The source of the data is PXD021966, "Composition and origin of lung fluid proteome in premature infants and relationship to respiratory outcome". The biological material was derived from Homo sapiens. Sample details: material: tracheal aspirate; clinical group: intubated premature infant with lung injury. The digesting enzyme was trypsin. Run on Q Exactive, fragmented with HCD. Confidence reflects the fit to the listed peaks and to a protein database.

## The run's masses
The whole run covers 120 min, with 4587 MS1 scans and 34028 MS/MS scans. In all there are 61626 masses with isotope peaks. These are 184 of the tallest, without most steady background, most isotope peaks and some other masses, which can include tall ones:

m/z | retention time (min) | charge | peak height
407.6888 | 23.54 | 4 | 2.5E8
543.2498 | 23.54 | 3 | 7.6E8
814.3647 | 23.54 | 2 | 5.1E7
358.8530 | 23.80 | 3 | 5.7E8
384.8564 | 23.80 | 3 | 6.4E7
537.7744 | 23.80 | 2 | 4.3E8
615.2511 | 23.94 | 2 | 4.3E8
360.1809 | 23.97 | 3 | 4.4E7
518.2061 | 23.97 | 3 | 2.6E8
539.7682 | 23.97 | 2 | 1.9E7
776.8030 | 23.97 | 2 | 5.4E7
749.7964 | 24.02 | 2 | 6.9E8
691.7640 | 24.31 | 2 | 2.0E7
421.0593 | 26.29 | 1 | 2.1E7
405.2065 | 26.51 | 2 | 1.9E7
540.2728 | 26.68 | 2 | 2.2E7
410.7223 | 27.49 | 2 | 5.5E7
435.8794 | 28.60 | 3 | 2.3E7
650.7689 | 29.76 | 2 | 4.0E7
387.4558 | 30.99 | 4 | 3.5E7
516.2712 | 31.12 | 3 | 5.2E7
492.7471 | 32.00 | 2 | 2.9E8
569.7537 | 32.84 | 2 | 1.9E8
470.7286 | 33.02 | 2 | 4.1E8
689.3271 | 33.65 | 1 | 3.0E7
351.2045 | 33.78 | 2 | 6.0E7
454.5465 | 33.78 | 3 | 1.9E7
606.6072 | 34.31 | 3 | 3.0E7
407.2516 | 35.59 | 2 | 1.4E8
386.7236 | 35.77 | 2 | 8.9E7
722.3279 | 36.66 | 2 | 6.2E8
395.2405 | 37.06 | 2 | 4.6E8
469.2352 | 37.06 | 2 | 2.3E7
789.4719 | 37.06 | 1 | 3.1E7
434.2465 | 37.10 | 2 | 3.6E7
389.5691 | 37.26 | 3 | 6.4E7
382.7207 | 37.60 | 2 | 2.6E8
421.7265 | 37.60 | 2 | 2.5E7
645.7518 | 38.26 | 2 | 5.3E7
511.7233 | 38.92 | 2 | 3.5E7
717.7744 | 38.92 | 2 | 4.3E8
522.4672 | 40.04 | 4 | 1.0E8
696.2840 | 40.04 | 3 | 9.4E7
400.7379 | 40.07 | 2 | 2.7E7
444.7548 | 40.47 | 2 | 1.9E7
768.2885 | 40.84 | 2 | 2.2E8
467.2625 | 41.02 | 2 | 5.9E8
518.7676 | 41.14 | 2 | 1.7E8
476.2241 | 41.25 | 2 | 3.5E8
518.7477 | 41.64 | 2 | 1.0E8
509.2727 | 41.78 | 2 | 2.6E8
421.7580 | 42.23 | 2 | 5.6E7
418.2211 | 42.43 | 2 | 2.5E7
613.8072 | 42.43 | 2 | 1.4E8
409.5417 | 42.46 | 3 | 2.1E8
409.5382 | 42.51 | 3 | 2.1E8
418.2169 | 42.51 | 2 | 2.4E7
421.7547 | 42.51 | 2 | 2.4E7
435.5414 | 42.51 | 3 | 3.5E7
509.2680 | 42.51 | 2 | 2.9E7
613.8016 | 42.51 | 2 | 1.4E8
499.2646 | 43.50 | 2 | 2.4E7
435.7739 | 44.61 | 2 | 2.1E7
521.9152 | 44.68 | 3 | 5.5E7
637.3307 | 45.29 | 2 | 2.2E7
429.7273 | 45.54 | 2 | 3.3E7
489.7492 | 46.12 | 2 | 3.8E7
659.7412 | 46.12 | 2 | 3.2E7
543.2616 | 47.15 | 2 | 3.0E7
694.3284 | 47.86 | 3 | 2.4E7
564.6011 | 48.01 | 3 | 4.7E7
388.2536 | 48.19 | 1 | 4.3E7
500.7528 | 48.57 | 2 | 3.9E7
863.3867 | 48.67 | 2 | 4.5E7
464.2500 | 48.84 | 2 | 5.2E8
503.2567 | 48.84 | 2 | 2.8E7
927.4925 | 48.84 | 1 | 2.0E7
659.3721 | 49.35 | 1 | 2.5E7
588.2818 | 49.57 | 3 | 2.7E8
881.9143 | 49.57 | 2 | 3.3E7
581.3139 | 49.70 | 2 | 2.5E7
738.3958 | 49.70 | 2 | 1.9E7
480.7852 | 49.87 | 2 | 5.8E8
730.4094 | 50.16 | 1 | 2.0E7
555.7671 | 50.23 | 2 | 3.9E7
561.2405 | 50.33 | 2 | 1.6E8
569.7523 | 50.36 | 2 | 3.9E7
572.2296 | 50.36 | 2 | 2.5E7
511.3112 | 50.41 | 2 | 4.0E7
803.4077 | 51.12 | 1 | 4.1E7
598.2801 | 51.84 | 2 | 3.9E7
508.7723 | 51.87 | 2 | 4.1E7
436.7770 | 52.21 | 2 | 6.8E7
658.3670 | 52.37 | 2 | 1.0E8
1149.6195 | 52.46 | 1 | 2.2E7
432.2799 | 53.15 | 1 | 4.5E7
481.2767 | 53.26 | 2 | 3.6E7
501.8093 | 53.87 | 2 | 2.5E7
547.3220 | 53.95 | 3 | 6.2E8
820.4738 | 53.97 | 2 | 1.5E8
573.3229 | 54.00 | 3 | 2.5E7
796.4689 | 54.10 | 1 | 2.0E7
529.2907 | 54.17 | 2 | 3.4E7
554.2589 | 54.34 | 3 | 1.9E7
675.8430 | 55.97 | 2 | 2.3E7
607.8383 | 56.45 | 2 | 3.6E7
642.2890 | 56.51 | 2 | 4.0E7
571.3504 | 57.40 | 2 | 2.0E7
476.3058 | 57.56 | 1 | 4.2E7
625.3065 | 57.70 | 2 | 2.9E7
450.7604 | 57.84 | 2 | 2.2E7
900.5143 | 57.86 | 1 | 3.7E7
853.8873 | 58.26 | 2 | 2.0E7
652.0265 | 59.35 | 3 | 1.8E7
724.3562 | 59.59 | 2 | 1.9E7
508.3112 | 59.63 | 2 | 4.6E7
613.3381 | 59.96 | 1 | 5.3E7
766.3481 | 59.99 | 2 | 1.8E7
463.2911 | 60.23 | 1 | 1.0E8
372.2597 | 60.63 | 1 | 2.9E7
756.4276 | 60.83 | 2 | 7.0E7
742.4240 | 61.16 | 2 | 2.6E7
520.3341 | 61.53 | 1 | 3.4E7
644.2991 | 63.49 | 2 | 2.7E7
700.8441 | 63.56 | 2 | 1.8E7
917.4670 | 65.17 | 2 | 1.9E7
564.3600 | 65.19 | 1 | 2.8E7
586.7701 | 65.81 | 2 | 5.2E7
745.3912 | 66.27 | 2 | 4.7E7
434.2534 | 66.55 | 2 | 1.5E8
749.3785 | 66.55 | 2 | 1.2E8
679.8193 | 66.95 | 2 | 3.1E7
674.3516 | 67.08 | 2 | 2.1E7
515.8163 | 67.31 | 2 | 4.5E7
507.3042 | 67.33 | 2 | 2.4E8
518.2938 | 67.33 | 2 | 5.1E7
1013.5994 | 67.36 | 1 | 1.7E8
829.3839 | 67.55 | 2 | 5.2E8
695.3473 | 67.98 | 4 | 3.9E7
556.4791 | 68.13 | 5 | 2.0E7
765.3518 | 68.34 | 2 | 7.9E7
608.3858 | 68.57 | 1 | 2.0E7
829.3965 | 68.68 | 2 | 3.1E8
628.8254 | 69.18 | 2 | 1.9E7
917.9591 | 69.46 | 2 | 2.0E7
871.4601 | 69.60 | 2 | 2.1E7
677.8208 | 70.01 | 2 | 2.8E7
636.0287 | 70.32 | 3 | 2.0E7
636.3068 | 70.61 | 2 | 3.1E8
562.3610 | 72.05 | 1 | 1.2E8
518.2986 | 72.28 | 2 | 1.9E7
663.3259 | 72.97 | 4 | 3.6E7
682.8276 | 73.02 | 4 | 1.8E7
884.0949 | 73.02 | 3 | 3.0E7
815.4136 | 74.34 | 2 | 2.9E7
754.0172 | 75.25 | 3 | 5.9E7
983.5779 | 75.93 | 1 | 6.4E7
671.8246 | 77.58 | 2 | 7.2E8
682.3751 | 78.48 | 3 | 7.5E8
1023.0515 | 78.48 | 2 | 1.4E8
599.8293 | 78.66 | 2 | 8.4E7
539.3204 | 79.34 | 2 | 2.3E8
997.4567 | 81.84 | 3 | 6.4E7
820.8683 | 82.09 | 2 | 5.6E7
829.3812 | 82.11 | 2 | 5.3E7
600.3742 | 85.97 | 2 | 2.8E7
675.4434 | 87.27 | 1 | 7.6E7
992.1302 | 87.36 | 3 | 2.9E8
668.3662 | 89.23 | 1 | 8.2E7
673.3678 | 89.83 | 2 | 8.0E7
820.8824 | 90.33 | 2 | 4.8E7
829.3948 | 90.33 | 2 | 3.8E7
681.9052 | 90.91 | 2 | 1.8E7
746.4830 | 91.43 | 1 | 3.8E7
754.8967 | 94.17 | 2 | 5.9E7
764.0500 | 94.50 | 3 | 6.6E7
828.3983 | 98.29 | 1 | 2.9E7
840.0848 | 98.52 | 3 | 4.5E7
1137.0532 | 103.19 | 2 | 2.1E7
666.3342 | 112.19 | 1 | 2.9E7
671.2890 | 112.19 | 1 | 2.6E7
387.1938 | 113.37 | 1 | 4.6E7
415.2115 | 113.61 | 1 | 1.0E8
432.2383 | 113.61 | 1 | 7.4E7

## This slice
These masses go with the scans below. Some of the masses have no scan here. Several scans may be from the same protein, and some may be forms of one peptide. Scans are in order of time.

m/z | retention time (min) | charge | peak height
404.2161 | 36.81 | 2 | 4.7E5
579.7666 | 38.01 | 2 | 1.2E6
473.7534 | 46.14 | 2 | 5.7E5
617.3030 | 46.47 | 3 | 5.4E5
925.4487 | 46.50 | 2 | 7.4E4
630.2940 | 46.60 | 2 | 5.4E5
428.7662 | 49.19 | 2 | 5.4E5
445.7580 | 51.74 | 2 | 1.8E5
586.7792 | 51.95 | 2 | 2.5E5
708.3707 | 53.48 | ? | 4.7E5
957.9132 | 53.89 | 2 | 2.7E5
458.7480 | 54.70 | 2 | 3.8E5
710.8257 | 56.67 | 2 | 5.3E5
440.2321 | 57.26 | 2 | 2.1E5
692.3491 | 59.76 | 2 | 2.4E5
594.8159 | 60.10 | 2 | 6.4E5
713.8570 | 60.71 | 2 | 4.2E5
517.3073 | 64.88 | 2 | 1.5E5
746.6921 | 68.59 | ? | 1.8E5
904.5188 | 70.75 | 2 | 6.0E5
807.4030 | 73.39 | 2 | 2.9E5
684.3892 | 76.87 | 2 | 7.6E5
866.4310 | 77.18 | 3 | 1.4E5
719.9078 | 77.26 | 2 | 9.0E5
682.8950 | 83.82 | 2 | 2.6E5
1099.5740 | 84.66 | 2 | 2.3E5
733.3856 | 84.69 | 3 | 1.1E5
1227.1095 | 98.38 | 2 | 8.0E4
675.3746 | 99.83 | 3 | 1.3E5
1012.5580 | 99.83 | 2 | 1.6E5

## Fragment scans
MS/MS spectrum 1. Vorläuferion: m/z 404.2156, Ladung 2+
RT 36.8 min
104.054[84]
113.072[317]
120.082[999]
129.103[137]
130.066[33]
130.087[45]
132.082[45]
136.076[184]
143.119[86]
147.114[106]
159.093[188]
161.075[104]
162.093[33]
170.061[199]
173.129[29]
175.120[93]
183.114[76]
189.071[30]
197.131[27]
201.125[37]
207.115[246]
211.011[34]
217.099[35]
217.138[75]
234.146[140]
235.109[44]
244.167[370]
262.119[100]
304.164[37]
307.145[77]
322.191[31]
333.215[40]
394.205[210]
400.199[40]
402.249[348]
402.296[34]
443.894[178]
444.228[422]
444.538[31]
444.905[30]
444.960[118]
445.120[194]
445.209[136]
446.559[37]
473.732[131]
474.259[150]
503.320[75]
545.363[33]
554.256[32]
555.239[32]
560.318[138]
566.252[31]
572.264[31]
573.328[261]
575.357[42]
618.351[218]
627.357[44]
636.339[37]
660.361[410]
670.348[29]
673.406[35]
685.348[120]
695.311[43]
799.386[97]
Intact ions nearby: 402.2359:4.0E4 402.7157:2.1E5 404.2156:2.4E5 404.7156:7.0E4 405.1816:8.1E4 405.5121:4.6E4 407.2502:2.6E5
Peak assignments: immonium F (120.082), y1-H2O (129.103), y1-NH3 (130.087), y1 (147.114), a2 (207.115), b2-H2O (217.099), b2 (235.109), y2 (244.167), y4 (474.259), y5 (573.328), y6 (660.361)
Peptide: FSVTEPK
How sure: 98%

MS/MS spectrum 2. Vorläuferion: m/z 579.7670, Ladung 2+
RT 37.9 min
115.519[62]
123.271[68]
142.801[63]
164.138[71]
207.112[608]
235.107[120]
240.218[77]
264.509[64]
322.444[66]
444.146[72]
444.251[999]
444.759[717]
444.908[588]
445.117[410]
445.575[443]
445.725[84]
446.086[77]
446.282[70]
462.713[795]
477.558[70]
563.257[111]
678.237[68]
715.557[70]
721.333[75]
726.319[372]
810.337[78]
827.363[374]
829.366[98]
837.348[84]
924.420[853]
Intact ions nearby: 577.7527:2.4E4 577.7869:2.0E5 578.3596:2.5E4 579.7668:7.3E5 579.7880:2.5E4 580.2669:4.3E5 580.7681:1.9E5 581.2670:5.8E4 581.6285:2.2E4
Peak assignments: a2 (207.112), b2 (235.107), y7^2 (462.713), y4 (563.257), y5 (726.319), y6-NH3 (810.337), y6 (827.363), y7 (924.420)
Peptide: SFPTYC(+57.02)QQK
How sure: 99%

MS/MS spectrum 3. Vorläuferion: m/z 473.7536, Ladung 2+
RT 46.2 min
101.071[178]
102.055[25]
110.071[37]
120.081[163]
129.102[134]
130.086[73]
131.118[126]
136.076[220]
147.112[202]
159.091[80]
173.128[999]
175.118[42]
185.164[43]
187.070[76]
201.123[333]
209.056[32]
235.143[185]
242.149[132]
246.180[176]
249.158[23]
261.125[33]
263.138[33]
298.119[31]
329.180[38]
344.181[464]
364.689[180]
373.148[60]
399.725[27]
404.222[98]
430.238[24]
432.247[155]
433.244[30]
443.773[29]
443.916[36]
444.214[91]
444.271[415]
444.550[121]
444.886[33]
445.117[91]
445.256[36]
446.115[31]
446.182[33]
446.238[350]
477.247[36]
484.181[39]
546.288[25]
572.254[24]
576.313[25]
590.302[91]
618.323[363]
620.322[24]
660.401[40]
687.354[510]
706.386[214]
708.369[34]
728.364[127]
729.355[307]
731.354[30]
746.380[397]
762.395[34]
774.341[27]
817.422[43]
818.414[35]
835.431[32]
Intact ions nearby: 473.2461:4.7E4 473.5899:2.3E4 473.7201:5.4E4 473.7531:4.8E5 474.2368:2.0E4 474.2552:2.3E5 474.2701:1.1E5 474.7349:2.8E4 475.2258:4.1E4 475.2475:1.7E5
Peak assignments: immonium Q (101.071), immonium E (102.055), y1-H2O (129.102), y1-NH3 (130.086), y1 (147.112), immonium W (159.091), a2 (173.128), int(GE) (187.070), b2 (201.123), int(LQ) (242.149), y2 (246.180), b3 (329.180), y6-H2O^2 (364.689), int(WGE) (373.148), y7^2 (430.238), y4 (432.247), y5 (618.323), y6-H2O (728.364), y6-NH3 (729.355), y6 (746.380)
Peptide: SLQWGEVK
How sure: 99%

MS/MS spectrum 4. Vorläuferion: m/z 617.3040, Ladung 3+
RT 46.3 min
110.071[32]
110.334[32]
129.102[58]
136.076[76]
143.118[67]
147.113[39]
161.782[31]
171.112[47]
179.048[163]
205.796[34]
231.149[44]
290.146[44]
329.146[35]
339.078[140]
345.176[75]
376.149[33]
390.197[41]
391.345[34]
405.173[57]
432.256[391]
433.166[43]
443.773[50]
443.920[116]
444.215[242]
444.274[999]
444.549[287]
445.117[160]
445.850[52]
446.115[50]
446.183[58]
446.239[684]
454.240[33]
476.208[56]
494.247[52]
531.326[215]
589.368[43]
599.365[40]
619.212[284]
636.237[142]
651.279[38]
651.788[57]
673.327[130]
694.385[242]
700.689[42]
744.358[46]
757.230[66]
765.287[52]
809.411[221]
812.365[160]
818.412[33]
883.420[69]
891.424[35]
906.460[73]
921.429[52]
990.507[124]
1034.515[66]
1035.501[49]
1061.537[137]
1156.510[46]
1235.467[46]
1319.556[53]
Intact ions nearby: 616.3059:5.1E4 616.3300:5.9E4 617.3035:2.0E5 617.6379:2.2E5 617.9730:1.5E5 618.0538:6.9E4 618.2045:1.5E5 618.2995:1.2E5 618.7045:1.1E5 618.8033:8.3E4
Peak assignments: immonium Y (136.076), b3 (345.176), y4 (432.256), y5 (531.326), b13-H2O^2 (651.279), b13-NH3^2 (651.788), y6 (694.385), y15-H2O^2 (744.358), y7 (809.411), b8 (812.365), b9 (883.420), b12 (1156.510), b13 (1319.556)
Peptide: KTDPPSADAGTDYVGISR
How sure: 90%

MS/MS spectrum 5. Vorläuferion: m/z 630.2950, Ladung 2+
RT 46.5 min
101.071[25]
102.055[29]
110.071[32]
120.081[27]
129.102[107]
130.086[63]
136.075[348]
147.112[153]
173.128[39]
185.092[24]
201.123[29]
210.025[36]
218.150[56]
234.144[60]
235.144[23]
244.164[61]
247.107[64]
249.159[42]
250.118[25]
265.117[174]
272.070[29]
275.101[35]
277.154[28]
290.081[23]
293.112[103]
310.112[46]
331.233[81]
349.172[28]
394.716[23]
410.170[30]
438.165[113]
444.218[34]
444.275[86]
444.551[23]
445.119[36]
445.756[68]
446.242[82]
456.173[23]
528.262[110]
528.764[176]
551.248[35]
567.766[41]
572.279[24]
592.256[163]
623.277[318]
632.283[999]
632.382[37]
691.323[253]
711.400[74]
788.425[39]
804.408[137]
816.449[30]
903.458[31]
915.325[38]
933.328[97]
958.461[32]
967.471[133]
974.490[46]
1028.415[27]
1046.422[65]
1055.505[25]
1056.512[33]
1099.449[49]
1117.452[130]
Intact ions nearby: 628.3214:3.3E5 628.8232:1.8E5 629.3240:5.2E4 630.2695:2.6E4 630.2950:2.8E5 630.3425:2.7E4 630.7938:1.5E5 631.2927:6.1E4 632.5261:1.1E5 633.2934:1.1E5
Peak assignments: a1 (102.055), y1-H2O (129.102), y1-NH3 (130.086), immonium Y (136.075), y1 (147.112), y2 (234.144), a2 (265.117), b2-H2O (275.101), b2 (293.112), y3 (349.172), b3-H2O (438.165), b3 (456.173), b4-H2O (551.248), y5 (592.256), y6 (691.323), y7 (804.408), y8 (967.471)
Peptide: EYYLVNEDSK
How sure: 99%

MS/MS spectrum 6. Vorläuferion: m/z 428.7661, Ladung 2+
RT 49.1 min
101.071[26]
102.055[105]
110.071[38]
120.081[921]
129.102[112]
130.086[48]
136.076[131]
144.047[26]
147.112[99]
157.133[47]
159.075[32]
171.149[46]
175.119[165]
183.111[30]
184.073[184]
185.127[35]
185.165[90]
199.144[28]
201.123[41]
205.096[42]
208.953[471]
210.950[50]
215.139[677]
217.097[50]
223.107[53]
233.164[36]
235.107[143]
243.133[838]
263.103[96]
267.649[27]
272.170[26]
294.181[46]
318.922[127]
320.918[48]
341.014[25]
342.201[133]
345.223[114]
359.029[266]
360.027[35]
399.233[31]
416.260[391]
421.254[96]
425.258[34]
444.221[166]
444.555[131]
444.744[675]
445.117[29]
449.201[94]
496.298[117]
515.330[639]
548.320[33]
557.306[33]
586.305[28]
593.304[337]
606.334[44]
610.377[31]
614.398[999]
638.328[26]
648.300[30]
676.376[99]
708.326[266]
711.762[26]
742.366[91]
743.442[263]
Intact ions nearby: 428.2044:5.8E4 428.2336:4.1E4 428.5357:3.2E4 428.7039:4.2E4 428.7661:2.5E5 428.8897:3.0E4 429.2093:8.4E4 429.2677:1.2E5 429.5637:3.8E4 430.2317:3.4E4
Peak assignments: immonium E (102.055), int(VV-CO) (171.149), y1 (175.119), int(VV) (199.144), a2 (215.139), b2 (243.133), b3 (342.201), y3 (345.223), y4-NH3 (399.233), y4 (416.260), y5 (515.330), y6 (614.398), y7 (743.442)
Peptide: LEVVAGLR
How sure: 99%

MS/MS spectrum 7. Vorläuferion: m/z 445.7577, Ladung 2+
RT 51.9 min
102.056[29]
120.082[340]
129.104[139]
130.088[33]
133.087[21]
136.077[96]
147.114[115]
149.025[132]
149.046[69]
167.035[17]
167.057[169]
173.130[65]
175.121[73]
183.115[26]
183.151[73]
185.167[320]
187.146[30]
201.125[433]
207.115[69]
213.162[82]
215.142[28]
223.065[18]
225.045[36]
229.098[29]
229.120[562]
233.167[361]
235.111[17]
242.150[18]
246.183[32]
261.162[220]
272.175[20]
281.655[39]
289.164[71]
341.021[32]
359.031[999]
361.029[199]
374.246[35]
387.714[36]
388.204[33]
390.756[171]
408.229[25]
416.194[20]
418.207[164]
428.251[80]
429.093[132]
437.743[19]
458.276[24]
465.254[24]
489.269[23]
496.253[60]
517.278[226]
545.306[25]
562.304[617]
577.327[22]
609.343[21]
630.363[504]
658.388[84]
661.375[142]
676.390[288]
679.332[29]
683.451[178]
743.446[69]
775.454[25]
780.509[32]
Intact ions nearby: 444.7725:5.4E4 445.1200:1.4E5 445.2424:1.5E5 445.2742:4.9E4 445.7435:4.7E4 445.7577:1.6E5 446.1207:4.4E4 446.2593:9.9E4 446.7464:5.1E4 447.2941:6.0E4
Peak assignments: immonium E (102.056), immonium F (120.082), y1 (175.121), a2 (233.167), b2 (261.162), y3 (289.164), b3 (374.246), y4 (418.207), y5 (517.278), y6 (630.363), y7 (743.446)
Peptide: FLLVEGGR
How sure: 99%

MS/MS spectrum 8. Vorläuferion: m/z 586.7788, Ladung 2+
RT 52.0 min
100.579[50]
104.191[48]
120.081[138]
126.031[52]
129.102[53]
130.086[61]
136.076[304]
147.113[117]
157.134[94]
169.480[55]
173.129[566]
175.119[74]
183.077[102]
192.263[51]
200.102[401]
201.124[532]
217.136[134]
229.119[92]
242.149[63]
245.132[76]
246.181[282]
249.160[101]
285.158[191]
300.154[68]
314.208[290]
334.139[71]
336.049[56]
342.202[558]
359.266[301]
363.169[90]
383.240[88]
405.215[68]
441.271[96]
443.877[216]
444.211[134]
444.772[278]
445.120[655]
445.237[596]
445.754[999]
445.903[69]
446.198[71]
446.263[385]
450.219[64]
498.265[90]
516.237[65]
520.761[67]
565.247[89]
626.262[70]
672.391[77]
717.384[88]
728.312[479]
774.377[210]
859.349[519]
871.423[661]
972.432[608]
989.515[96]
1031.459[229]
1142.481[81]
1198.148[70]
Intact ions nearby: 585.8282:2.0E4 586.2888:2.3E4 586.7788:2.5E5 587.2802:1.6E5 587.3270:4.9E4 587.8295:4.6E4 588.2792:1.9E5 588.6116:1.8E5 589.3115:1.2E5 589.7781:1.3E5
Peak assignments: y1-H2O (129.102), y1-NH3 (130.086), immonium Y (136.076), y1 (147.113), a2 (173.129), b2 (201.124), b3 (314.208), y4 (450.219), y5 (565.247), y6 (728.312), y7 (859.349), y8 (972.432)
Peptide: SLLMYDDTSK
How sure: 99%

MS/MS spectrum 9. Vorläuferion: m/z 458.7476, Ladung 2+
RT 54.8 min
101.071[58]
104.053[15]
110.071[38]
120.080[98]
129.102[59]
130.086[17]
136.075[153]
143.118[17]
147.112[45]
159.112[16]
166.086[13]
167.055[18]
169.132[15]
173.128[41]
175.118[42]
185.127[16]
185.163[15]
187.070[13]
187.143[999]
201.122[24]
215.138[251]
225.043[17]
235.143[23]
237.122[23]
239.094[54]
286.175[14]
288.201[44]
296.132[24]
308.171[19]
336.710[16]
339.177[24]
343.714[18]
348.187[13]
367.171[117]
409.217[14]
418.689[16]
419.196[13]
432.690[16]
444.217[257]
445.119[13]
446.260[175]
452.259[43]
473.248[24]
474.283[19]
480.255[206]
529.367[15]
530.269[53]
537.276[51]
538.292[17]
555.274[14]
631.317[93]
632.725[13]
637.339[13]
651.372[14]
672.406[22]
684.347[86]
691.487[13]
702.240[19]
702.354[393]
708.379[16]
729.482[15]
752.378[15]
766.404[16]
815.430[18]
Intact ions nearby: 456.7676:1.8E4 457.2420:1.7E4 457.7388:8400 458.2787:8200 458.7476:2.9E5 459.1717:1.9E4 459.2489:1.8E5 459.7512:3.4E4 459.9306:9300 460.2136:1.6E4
Peak assignments: immonium H (110.071), immonium F (120.080), y1 (166.086), int(LA) (185.127), a2 (187.143), b2 (215.138), b3 (286.175), int(TGH) (296.132), int(GHL) (308.171), int(ATGH) (367.171), int(TGHL) (409.217), y4 (473.248), y5 (530.269), y6 (631.317), y7-H2O (684.347), y7 (702.354), y8 (815.430)
Peptide: TLATGHLGF
How sure: 99%

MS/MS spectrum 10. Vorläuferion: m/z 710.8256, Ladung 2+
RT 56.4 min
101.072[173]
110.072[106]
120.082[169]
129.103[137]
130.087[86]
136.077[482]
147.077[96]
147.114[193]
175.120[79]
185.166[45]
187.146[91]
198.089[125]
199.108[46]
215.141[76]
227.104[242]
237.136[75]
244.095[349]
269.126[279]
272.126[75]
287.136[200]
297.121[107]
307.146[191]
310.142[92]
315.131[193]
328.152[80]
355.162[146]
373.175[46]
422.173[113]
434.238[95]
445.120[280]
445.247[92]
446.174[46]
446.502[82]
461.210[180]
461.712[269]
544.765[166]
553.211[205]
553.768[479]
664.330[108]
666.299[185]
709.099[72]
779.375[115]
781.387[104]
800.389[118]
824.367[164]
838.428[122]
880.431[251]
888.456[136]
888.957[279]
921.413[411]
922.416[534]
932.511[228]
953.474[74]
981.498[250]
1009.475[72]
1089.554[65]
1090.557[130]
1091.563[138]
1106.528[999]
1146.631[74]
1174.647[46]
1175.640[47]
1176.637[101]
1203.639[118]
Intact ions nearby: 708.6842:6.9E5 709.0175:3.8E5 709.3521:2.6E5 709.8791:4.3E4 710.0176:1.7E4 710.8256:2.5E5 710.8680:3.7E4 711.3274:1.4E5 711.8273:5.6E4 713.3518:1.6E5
Peak assignments: y1-H2O (129.103), y1-NH3 (130.087), y1 (147.114), b3 (244.095), a4 (287.136), b4-H2O (297.121), y2 (307.146), int(PET-H2O) (310.142), b4 (315.131), int(PET) (328.152), int(GAPE) (355.162), y3 (422.173), y9-H2O^2 (544.765), y4 (553.211), y9^2 (553.768), y5 (666.299), y7 (880.431), y8 (1009.475), y9 (1106.528)
Peptide: EGGAPETLLMDC(+57.02)K
How sure: 99%

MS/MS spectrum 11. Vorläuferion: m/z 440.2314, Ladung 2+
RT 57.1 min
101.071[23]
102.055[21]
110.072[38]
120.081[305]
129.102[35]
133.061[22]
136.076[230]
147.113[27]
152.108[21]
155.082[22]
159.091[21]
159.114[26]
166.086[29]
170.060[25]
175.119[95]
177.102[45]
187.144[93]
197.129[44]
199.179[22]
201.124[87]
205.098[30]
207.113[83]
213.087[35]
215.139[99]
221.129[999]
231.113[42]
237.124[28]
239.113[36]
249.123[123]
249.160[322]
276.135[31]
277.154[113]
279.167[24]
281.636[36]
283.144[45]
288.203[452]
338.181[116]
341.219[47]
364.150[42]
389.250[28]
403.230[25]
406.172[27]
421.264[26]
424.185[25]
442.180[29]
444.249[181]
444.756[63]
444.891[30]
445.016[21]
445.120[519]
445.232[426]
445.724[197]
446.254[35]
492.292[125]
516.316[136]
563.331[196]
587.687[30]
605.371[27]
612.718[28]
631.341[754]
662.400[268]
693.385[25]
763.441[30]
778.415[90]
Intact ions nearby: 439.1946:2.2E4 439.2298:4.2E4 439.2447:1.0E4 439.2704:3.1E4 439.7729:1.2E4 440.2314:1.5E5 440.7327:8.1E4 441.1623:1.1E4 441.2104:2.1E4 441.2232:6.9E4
Peak assignments: immonium F (120.081), y1 (175.119), a2 (221.129), b2-H2O (231.113), b2 (249.123), y2 (288.203), b3 (364.150), y3 (403.230), y4 (516.316), y5 (631.341), y6 (778.415)
Peptide: TFDLDIR
How sure: 99%

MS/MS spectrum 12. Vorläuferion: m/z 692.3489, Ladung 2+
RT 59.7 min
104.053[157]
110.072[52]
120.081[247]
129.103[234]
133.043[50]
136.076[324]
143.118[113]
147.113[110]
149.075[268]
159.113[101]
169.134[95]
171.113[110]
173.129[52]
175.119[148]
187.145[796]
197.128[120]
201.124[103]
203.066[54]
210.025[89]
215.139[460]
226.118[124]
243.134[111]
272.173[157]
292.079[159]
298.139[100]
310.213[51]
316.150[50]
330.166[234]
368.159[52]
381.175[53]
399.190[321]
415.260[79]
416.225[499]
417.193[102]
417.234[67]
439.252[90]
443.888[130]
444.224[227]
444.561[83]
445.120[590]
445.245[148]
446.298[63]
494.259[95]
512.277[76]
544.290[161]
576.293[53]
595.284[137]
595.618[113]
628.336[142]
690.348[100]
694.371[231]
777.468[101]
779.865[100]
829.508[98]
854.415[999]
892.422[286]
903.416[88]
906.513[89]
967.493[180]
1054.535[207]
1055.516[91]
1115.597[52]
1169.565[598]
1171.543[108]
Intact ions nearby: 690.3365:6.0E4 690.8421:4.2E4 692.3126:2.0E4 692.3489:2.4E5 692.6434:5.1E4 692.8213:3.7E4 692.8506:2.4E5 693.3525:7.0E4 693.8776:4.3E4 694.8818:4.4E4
Peak assignments: immonium F (120.081), immonium Y (136.076), int(SI-CO) (173.129), y1 (175.119), a2 (187.145), b2-H2O (197.128), int(SI) (201.124), int(DS) (203.066), b2 (215.139), int(QP) (226.118), int(LDS-H2O) (298.139), int(LDS) (316.150), b3 (330.166), b4-H2O (399.190), y4 (416.225), b4 (417.193), b5-H2O (512.277), y5 (544.290), y7 (854.415), y8 (967.493), y9 (1054.535), y10 (1169.565)
Peptide: TLDSIYFQPGSR
How sure: 99%

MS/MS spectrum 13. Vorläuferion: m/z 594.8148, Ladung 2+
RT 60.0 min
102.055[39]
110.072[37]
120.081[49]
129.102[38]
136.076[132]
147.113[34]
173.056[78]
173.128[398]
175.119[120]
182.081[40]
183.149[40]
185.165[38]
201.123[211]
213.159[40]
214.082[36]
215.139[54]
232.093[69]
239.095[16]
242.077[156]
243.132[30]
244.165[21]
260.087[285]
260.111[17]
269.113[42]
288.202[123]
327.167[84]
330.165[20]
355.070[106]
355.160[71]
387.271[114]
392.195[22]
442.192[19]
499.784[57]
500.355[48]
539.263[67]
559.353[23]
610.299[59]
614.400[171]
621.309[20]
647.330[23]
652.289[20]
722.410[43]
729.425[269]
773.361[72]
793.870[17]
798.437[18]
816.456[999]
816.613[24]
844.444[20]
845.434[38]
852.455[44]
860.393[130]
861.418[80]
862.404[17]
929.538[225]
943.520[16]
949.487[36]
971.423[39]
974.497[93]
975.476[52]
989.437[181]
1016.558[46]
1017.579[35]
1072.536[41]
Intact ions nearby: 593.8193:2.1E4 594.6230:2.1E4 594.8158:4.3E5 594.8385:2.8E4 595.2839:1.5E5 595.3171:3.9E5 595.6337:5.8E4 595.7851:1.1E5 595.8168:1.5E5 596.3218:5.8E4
Peak assignments: b2 (173.056), int(SL-CO) (173.128), y1 (175.119), int(LV-CO) (185.165), int(SL) (201.123), int(LV) (213.159), a3 (232.093), b3-H2O (242.077), b3 (260.087), y2 (288.202), b4-H2O (355.160), y3 (387.271), b5-H2O (442.192), y9-H2O^2 (499.784), y4 (500.355), y5 (614.400), y6 (729.425), y7-H2O (798.437), y7 (816.456), y8 (929.538)
Peptide: DGSLSDNLVLR
How sure: 99%

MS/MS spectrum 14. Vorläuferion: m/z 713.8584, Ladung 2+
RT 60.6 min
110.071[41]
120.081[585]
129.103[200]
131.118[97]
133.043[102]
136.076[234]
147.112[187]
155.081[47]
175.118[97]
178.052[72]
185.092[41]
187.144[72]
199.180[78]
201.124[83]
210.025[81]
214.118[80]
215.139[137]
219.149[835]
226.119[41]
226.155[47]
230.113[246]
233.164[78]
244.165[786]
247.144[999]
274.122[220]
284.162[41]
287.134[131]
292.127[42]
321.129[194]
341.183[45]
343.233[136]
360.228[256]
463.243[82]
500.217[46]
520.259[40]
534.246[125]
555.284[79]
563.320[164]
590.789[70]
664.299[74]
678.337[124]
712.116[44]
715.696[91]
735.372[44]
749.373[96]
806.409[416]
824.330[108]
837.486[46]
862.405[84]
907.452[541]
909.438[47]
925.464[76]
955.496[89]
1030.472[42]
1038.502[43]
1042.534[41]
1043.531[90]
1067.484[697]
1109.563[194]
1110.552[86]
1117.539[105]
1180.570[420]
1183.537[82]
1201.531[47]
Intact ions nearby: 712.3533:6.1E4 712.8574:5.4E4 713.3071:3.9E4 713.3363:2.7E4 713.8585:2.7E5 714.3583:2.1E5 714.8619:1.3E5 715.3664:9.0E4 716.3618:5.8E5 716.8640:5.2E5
Peak assignments: immonium F (120.081), y1-H2O (129.103), immonium C(cam) (133.043), immonium Y (136.076), y1 (147.112), a2 (219.149), y2-H2O (226.155), int(TGA) (230.113), y2 (244.165), b2 (247.144), int(LC(+57.02)) (274.122), y3 (343.233), b3 (360.228), b4 (520.259), y10^2 (534.246), y5 (563.320), y11^2 (590.789), b6 (678.337), b7 (749.373), y8 (806.409), y9 (907.452), y10 (1067.484), y11 (1180.570), b11 (1183.537)
Peptide: VFLC(+57.02)TGADGYVPK
How sure: 99%

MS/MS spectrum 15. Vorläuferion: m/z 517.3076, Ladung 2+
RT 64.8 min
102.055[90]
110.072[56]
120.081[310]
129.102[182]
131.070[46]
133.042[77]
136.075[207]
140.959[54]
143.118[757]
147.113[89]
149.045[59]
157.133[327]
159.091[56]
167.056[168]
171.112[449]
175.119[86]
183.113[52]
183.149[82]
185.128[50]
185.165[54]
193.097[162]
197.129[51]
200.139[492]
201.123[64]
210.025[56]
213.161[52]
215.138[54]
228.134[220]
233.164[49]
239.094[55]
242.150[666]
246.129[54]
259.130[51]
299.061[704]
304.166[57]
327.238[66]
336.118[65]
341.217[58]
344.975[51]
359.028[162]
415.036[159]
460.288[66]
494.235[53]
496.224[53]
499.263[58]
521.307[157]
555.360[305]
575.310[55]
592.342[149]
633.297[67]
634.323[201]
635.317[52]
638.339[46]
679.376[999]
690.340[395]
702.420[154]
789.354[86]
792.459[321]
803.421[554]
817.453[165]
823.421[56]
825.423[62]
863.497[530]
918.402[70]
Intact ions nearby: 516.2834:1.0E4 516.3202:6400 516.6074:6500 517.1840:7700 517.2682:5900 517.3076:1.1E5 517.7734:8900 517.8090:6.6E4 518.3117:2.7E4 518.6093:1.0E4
Peak assignments: immonium F (120.081), y1-H2O (129.102), a2 (143.118), y1 (147.113), b2 (171.112), b3 (242.150), y4 (521.307), y5 (592.342), y6 (679.376), y7 (792.459), y8 (863.497)
Peptide: GIAISAFNLK
How sure: 99%

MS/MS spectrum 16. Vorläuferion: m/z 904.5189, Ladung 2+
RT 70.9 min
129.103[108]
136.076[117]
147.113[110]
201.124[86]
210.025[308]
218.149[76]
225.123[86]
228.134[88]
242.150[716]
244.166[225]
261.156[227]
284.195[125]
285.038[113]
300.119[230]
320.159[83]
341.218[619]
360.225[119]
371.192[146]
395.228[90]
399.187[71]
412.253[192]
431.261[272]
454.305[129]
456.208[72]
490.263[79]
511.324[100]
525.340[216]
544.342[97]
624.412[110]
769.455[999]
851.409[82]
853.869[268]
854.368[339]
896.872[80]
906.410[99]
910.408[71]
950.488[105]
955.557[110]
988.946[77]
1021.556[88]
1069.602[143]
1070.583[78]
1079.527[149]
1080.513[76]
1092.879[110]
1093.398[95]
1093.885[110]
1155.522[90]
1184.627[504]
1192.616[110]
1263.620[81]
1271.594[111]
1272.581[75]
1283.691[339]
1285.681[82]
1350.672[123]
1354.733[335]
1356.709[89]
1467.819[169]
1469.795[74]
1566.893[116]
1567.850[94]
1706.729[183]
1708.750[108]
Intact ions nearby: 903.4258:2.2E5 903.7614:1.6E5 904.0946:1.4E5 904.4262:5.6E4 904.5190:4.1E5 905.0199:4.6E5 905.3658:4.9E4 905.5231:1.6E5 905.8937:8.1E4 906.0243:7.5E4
Peak assignments: y1-H2O (129.103), y1 (147.113), b2-NH3 (225.123), int(QV) (228.134), b2 (242.150), y2 (261.156), int(VLA) (284.195), b3 (341.218), y3 (360.225), int(QVLA) (412.253), y4 (431.261), b4 (454.305), b5 (525.340), y5 (544.342), b6 (624.412), y7 (769.455), y9 (955.557), y10 (1069.602), y11 (1184.627), y12 (1283.691), y13 (1354.733), y14 (1467.819), y15 (1566.893)
Peptide: IQVLAVDNSVPQIAVNK
How sure: 99%

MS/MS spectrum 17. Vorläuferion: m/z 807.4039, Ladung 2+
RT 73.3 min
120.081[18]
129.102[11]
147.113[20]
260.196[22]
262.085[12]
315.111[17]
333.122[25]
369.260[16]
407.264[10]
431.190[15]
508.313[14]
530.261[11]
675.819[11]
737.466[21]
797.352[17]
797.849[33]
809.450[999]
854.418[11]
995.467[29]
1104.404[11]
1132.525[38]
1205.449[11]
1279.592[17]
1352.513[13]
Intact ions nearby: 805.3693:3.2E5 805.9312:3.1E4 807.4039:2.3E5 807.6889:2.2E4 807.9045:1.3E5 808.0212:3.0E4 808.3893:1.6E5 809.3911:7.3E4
Peak assignments: immonium F (120.081), y7 (854.418)
Peptide: MVTLDSIYFQPGSR
How sure: 60%

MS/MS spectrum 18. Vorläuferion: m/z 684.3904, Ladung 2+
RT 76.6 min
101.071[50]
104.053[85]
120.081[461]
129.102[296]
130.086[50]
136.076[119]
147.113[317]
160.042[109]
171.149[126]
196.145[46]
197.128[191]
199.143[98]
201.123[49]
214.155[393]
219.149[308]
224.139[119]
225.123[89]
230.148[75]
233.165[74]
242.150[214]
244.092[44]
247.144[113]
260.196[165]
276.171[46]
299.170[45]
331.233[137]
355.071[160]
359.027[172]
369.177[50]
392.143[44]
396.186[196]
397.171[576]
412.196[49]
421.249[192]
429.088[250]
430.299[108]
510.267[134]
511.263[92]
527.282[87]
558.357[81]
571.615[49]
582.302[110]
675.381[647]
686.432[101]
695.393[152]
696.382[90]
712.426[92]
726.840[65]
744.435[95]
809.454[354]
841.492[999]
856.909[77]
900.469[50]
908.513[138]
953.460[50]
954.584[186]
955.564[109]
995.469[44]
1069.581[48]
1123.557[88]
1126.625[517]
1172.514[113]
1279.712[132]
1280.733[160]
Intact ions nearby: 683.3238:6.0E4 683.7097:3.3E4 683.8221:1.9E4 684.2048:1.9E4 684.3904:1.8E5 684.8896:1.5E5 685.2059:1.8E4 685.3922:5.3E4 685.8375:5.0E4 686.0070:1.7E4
Peak assignments: a1 (101.071), y1-H2O (129.102), y1-NH3 (130.086), y1 (147.113), a2 (214.155), b2-H2O (224.139), b2-NH3 (225.123), b2 (242.150), y2 (260.196), b3 (299.170), y3 (331.233), b4-H2O (396.186), b4-NH3 (397.171), int(PWQ) (412.196), y7^2 (421.249), y4 (430.299), int(PWQV) (511.263), b5 (527.282), y5 (558.357), int(PWQVA) (582.302), parent-H2O^2 (675.381), y6 (744.435), y7 (841.492), y8 (954.584), y10 (1126.625)
Peptide: QLGDLPWQVAIK
How sure: 99%

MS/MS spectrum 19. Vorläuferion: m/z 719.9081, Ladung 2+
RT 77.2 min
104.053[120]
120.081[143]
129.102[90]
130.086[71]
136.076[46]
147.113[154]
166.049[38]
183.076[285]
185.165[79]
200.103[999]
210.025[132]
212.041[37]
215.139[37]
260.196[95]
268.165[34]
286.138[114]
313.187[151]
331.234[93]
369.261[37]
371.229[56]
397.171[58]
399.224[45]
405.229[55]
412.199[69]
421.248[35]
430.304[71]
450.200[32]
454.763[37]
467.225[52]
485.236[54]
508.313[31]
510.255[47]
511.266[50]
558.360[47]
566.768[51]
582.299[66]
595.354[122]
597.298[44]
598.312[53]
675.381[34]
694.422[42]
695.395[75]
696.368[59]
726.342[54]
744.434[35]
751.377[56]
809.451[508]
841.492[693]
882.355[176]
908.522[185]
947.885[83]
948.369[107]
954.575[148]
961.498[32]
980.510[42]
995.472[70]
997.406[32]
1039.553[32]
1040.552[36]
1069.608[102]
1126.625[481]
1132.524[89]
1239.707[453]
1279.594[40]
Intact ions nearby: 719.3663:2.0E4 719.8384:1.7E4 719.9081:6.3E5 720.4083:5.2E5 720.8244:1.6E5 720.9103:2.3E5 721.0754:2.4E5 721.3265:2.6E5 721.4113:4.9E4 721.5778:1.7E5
Compared with scan 18, the neutral mass is about 71.04 Da heavier. Recurring here: scan 18's y3, y4, y5, y6, y7, y7^2, y8 and y10. Moved by the same mass: that scan's b2 to 313.187 (b3 here), b5 to 598.312 (b6 here).
Peak assignments: y1-H2O (129.102), y1-NH3 (130.086), y1 (147.113), b2-NH3 (183.076), b2 (200.103), y2 (260.196), int(LGD) (286.138), b3 (313.187), y3 (331.234), int(LGDL) (399.224), int(PWQ) (412.199), y7^2 (421.248), y4 (430.304), b5-H2O (467.225), b5 (485.236), int(PWQV) (511.266), y5 (558.360), int(PWQVA) (582.299), b6 (598.312), y12-H2O^2 (675.381), y6 (744.434), y7 (841.492), y8 (954.575), y9 (1069.608), y10 (1126.625), y11 (1239.707)
Peptide: AQLGDLPWQVAIK
How sure: 99%

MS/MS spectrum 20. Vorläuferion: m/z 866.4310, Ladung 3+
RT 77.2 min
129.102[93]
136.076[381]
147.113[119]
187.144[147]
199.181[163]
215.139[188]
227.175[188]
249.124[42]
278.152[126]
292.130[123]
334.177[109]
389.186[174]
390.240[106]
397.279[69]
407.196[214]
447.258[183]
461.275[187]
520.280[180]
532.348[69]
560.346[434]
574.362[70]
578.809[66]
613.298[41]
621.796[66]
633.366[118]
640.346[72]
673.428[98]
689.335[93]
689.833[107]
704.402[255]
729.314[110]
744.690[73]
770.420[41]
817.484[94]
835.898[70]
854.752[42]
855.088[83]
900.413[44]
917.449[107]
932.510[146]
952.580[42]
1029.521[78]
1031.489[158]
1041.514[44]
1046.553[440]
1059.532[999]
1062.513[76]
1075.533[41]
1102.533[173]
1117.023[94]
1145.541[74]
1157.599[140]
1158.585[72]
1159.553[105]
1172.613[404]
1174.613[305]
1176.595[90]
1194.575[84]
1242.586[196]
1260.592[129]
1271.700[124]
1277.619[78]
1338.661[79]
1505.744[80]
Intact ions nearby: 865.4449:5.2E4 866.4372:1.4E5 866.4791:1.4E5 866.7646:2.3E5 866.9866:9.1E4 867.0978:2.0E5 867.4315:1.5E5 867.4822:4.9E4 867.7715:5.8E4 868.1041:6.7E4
Peak assignments: y1-H2O (129.102), immonium Y (136.076), y1 (147.113), a2 (199.181), b2 (227.175), y2 (278.152), int(YQ) (292.130), y3-H2O (389.186), y3 (407.196), y4 (520.280), y10-H2O^2 (578.809), b11-H2O^2 (621.796), y5 (633.366), b5 (640.346), y6 (704.402), y7 (817.484), b7 (917.449), y8 (932.510), y9-NH3 (1029.521), b8 (1031.489), y9 (1046.553), b9 (1102.533), y10-NH3 (1157.599), b10 (1159.553), y10 (1174.613), y21^2 (1242.586), b11 (1260.592)
Peptide: IIFHENYNAGTYQNDIALIEMK
How sure: 99%

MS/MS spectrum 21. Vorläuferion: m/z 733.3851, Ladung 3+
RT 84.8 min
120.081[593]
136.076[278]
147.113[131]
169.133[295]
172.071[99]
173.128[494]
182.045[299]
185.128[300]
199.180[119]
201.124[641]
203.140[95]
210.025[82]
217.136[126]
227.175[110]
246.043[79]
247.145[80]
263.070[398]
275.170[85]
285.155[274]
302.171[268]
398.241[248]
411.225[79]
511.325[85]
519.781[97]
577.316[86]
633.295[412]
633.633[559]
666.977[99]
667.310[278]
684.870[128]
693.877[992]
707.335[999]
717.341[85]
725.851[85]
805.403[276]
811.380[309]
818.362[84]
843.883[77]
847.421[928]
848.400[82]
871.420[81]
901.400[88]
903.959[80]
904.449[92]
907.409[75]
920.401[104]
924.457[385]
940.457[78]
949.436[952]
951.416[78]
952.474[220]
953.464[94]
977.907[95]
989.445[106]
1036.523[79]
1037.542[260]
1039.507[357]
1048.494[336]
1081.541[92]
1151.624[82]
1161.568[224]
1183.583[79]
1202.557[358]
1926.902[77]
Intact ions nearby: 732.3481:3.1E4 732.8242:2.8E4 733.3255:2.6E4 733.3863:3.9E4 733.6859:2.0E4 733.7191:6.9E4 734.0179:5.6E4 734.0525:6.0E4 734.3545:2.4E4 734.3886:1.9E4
Peak assignments: immonium F (120.081), y1 (147.113), b2 (185.128), int(PEAI) (411.225), y7 (707.335), b8 (811.380), y8-NH3 (818.362), b9 (924.457), y9 (949.436), b10 (1037.542), y10 (1048.494), y11 (1161.568)
Peptide: LAVDDPEAILLVNQPGSDGFK
How sure: 90%

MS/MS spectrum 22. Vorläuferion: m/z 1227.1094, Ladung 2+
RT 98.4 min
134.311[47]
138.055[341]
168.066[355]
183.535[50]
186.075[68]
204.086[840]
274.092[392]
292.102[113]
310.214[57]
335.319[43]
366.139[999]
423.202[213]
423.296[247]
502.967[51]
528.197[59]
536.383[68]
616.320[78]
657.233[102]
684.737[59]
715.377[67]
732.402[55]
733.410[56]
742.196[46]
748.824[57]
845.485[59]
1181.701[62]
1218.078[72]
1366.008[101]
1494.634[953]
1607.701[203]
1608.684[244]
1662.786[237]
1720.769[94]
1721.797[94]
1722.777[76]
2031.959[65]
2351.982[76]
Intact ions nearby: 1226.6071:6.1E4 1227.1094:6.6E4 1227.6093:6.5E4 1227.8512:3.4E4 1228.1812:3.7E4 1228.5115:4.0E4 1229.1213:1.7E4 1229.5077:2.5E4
Peak assignments: b3 (423.202), int(PIVI) (423.296), b5-NH3 (616.320), b6-NH3 (715.377), b6 (732.402), b6 iso1 (733.410), b7 (845.485), parent-NH3^2 (1218.078), y12 (1494.634), y13 (1607.701), y14 (1720.769)
Peptide: QFFPIVIIPTNDEQPEMFMR picked at isotope +1
How sure: 60%

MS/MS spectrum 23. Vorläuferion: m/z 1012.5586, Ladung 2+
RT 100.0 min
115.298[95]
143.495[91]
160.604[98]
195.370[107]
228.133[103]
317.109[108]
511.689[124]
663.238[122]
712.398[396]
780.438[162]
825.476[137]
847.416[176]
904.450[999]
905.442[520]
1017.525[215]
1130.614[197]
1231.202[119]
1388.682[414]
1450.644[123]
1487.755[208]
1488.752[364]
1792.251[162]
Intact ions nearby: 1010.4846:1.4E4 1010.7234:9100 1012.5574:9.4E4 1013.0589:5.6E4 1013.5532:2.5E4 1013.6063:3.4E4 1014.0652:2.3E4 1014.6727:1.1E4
Peak assignments: b2 (228.133), y8 (847.416), y9 (904.450), y10 (1017.525), y11 (1130.614), y13 (1388.682), y14 (1487.755), y14 iso1 (1488.752)
Peptide: NLPLVVEELLGTSNALDAR
How sure: 90%

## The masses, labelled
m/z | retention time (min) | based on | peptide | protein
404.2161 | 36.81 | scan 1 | FSVTEPK | FREM2
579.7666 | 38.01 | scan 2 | SFPTYC(+57.02)QQK | CFI
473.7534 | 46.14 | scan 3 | SLQWGEVK | CFI
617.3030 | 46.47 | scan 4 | KTDPPSADAGTDYVGISR | FREM2
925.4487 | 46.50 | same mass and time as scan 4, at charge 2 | KTDPPSADAGTDYVGISR | FREM2
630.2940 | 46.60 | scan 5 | EYYLVNEDSK | FREM2
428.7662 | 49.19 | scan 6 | LEVVAGLR | FREM2
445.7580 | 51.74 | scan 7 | FLLVEGGR | ALPL
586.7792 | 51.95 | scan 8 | SLLMYDDTSK | FREM2
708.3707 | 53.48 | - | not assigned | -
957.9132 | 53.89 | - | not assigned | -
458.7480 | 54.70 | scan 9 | TLATGHLGF | FREM2
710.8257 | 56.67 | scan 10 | EGGAPETLLMDC(+57.02)K | FREM2
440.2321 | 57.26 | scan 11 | TFDLDIR | FREM2
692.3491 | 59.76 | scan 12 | TLDSIYFQPGSR | FREM2
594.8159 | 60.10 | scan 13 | DGSLSDNLVLR | FREM2
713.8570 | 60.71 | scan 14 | VFLC(+57.02)TGADGYVPK | FREM2
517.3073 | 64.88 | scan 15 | GIAISAFNLK | FREM2
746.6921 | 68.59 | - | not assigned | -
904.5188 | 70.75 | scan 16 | IQVLAVDNSVPQIAVNK | FREM2
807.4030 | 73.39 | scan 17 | MVTLDSIYFQPGSR (uncertain) | FREM2, if the peptide is right
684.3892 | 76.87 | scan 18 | QLGDLPWQVAIK | CFI
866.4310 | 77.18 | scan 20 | IIFHENYNAGTYQNDIALIEMK | CFI
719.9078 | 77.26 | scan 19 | AQLGDLPWQVAIK | CFI
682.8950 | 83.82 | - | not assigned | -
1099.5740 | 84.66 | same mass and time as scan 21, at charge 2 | LAVDDPEAILLVNQPGSDGFK | FREM2
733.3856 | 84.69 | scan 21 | LAVDDPEAILLVNQPGSDGFK | FREM2
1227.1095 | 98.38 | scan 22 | QFFPIVIIPTNDEQPEMFMR picked at isotope +1 (uncertain) | FREM2, if the peptide is right
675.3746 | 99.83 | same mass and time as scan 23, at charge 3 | NLPLVVEELLGTSNALDAR | FREM2
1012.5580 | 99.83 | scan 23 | NLPLVVEELLGTSNALDAR | FREM2

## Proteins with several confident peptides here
- Scans 1, 4, 5, 6, 8, 9, 10, 11, 12, 13, 14, 15, 16, 21 and 23: 15 peptides of FRAS1-related extracellular matrix protein 2 (FREM2, Q5SZK8). These scans cover residues 185-203, 245-257, 481-488, 525-535, 1130-1139, 1646-1662, 1669-1677, 1776-1785, 2049-2066, 2258-2264, 2379-2388, 2466-2477, 2839-2845, 2917-2929 and 2974-2994 of its 3169 residues. Scans 17 and 22 may belong here too.
- Scans 2, 3, 18, 19 and 20: 5 peptides of Complement factor I (CFI, P05156). These scans cover residues 81-89, 346-358, 415-436 and 483-490 of its 583 residues.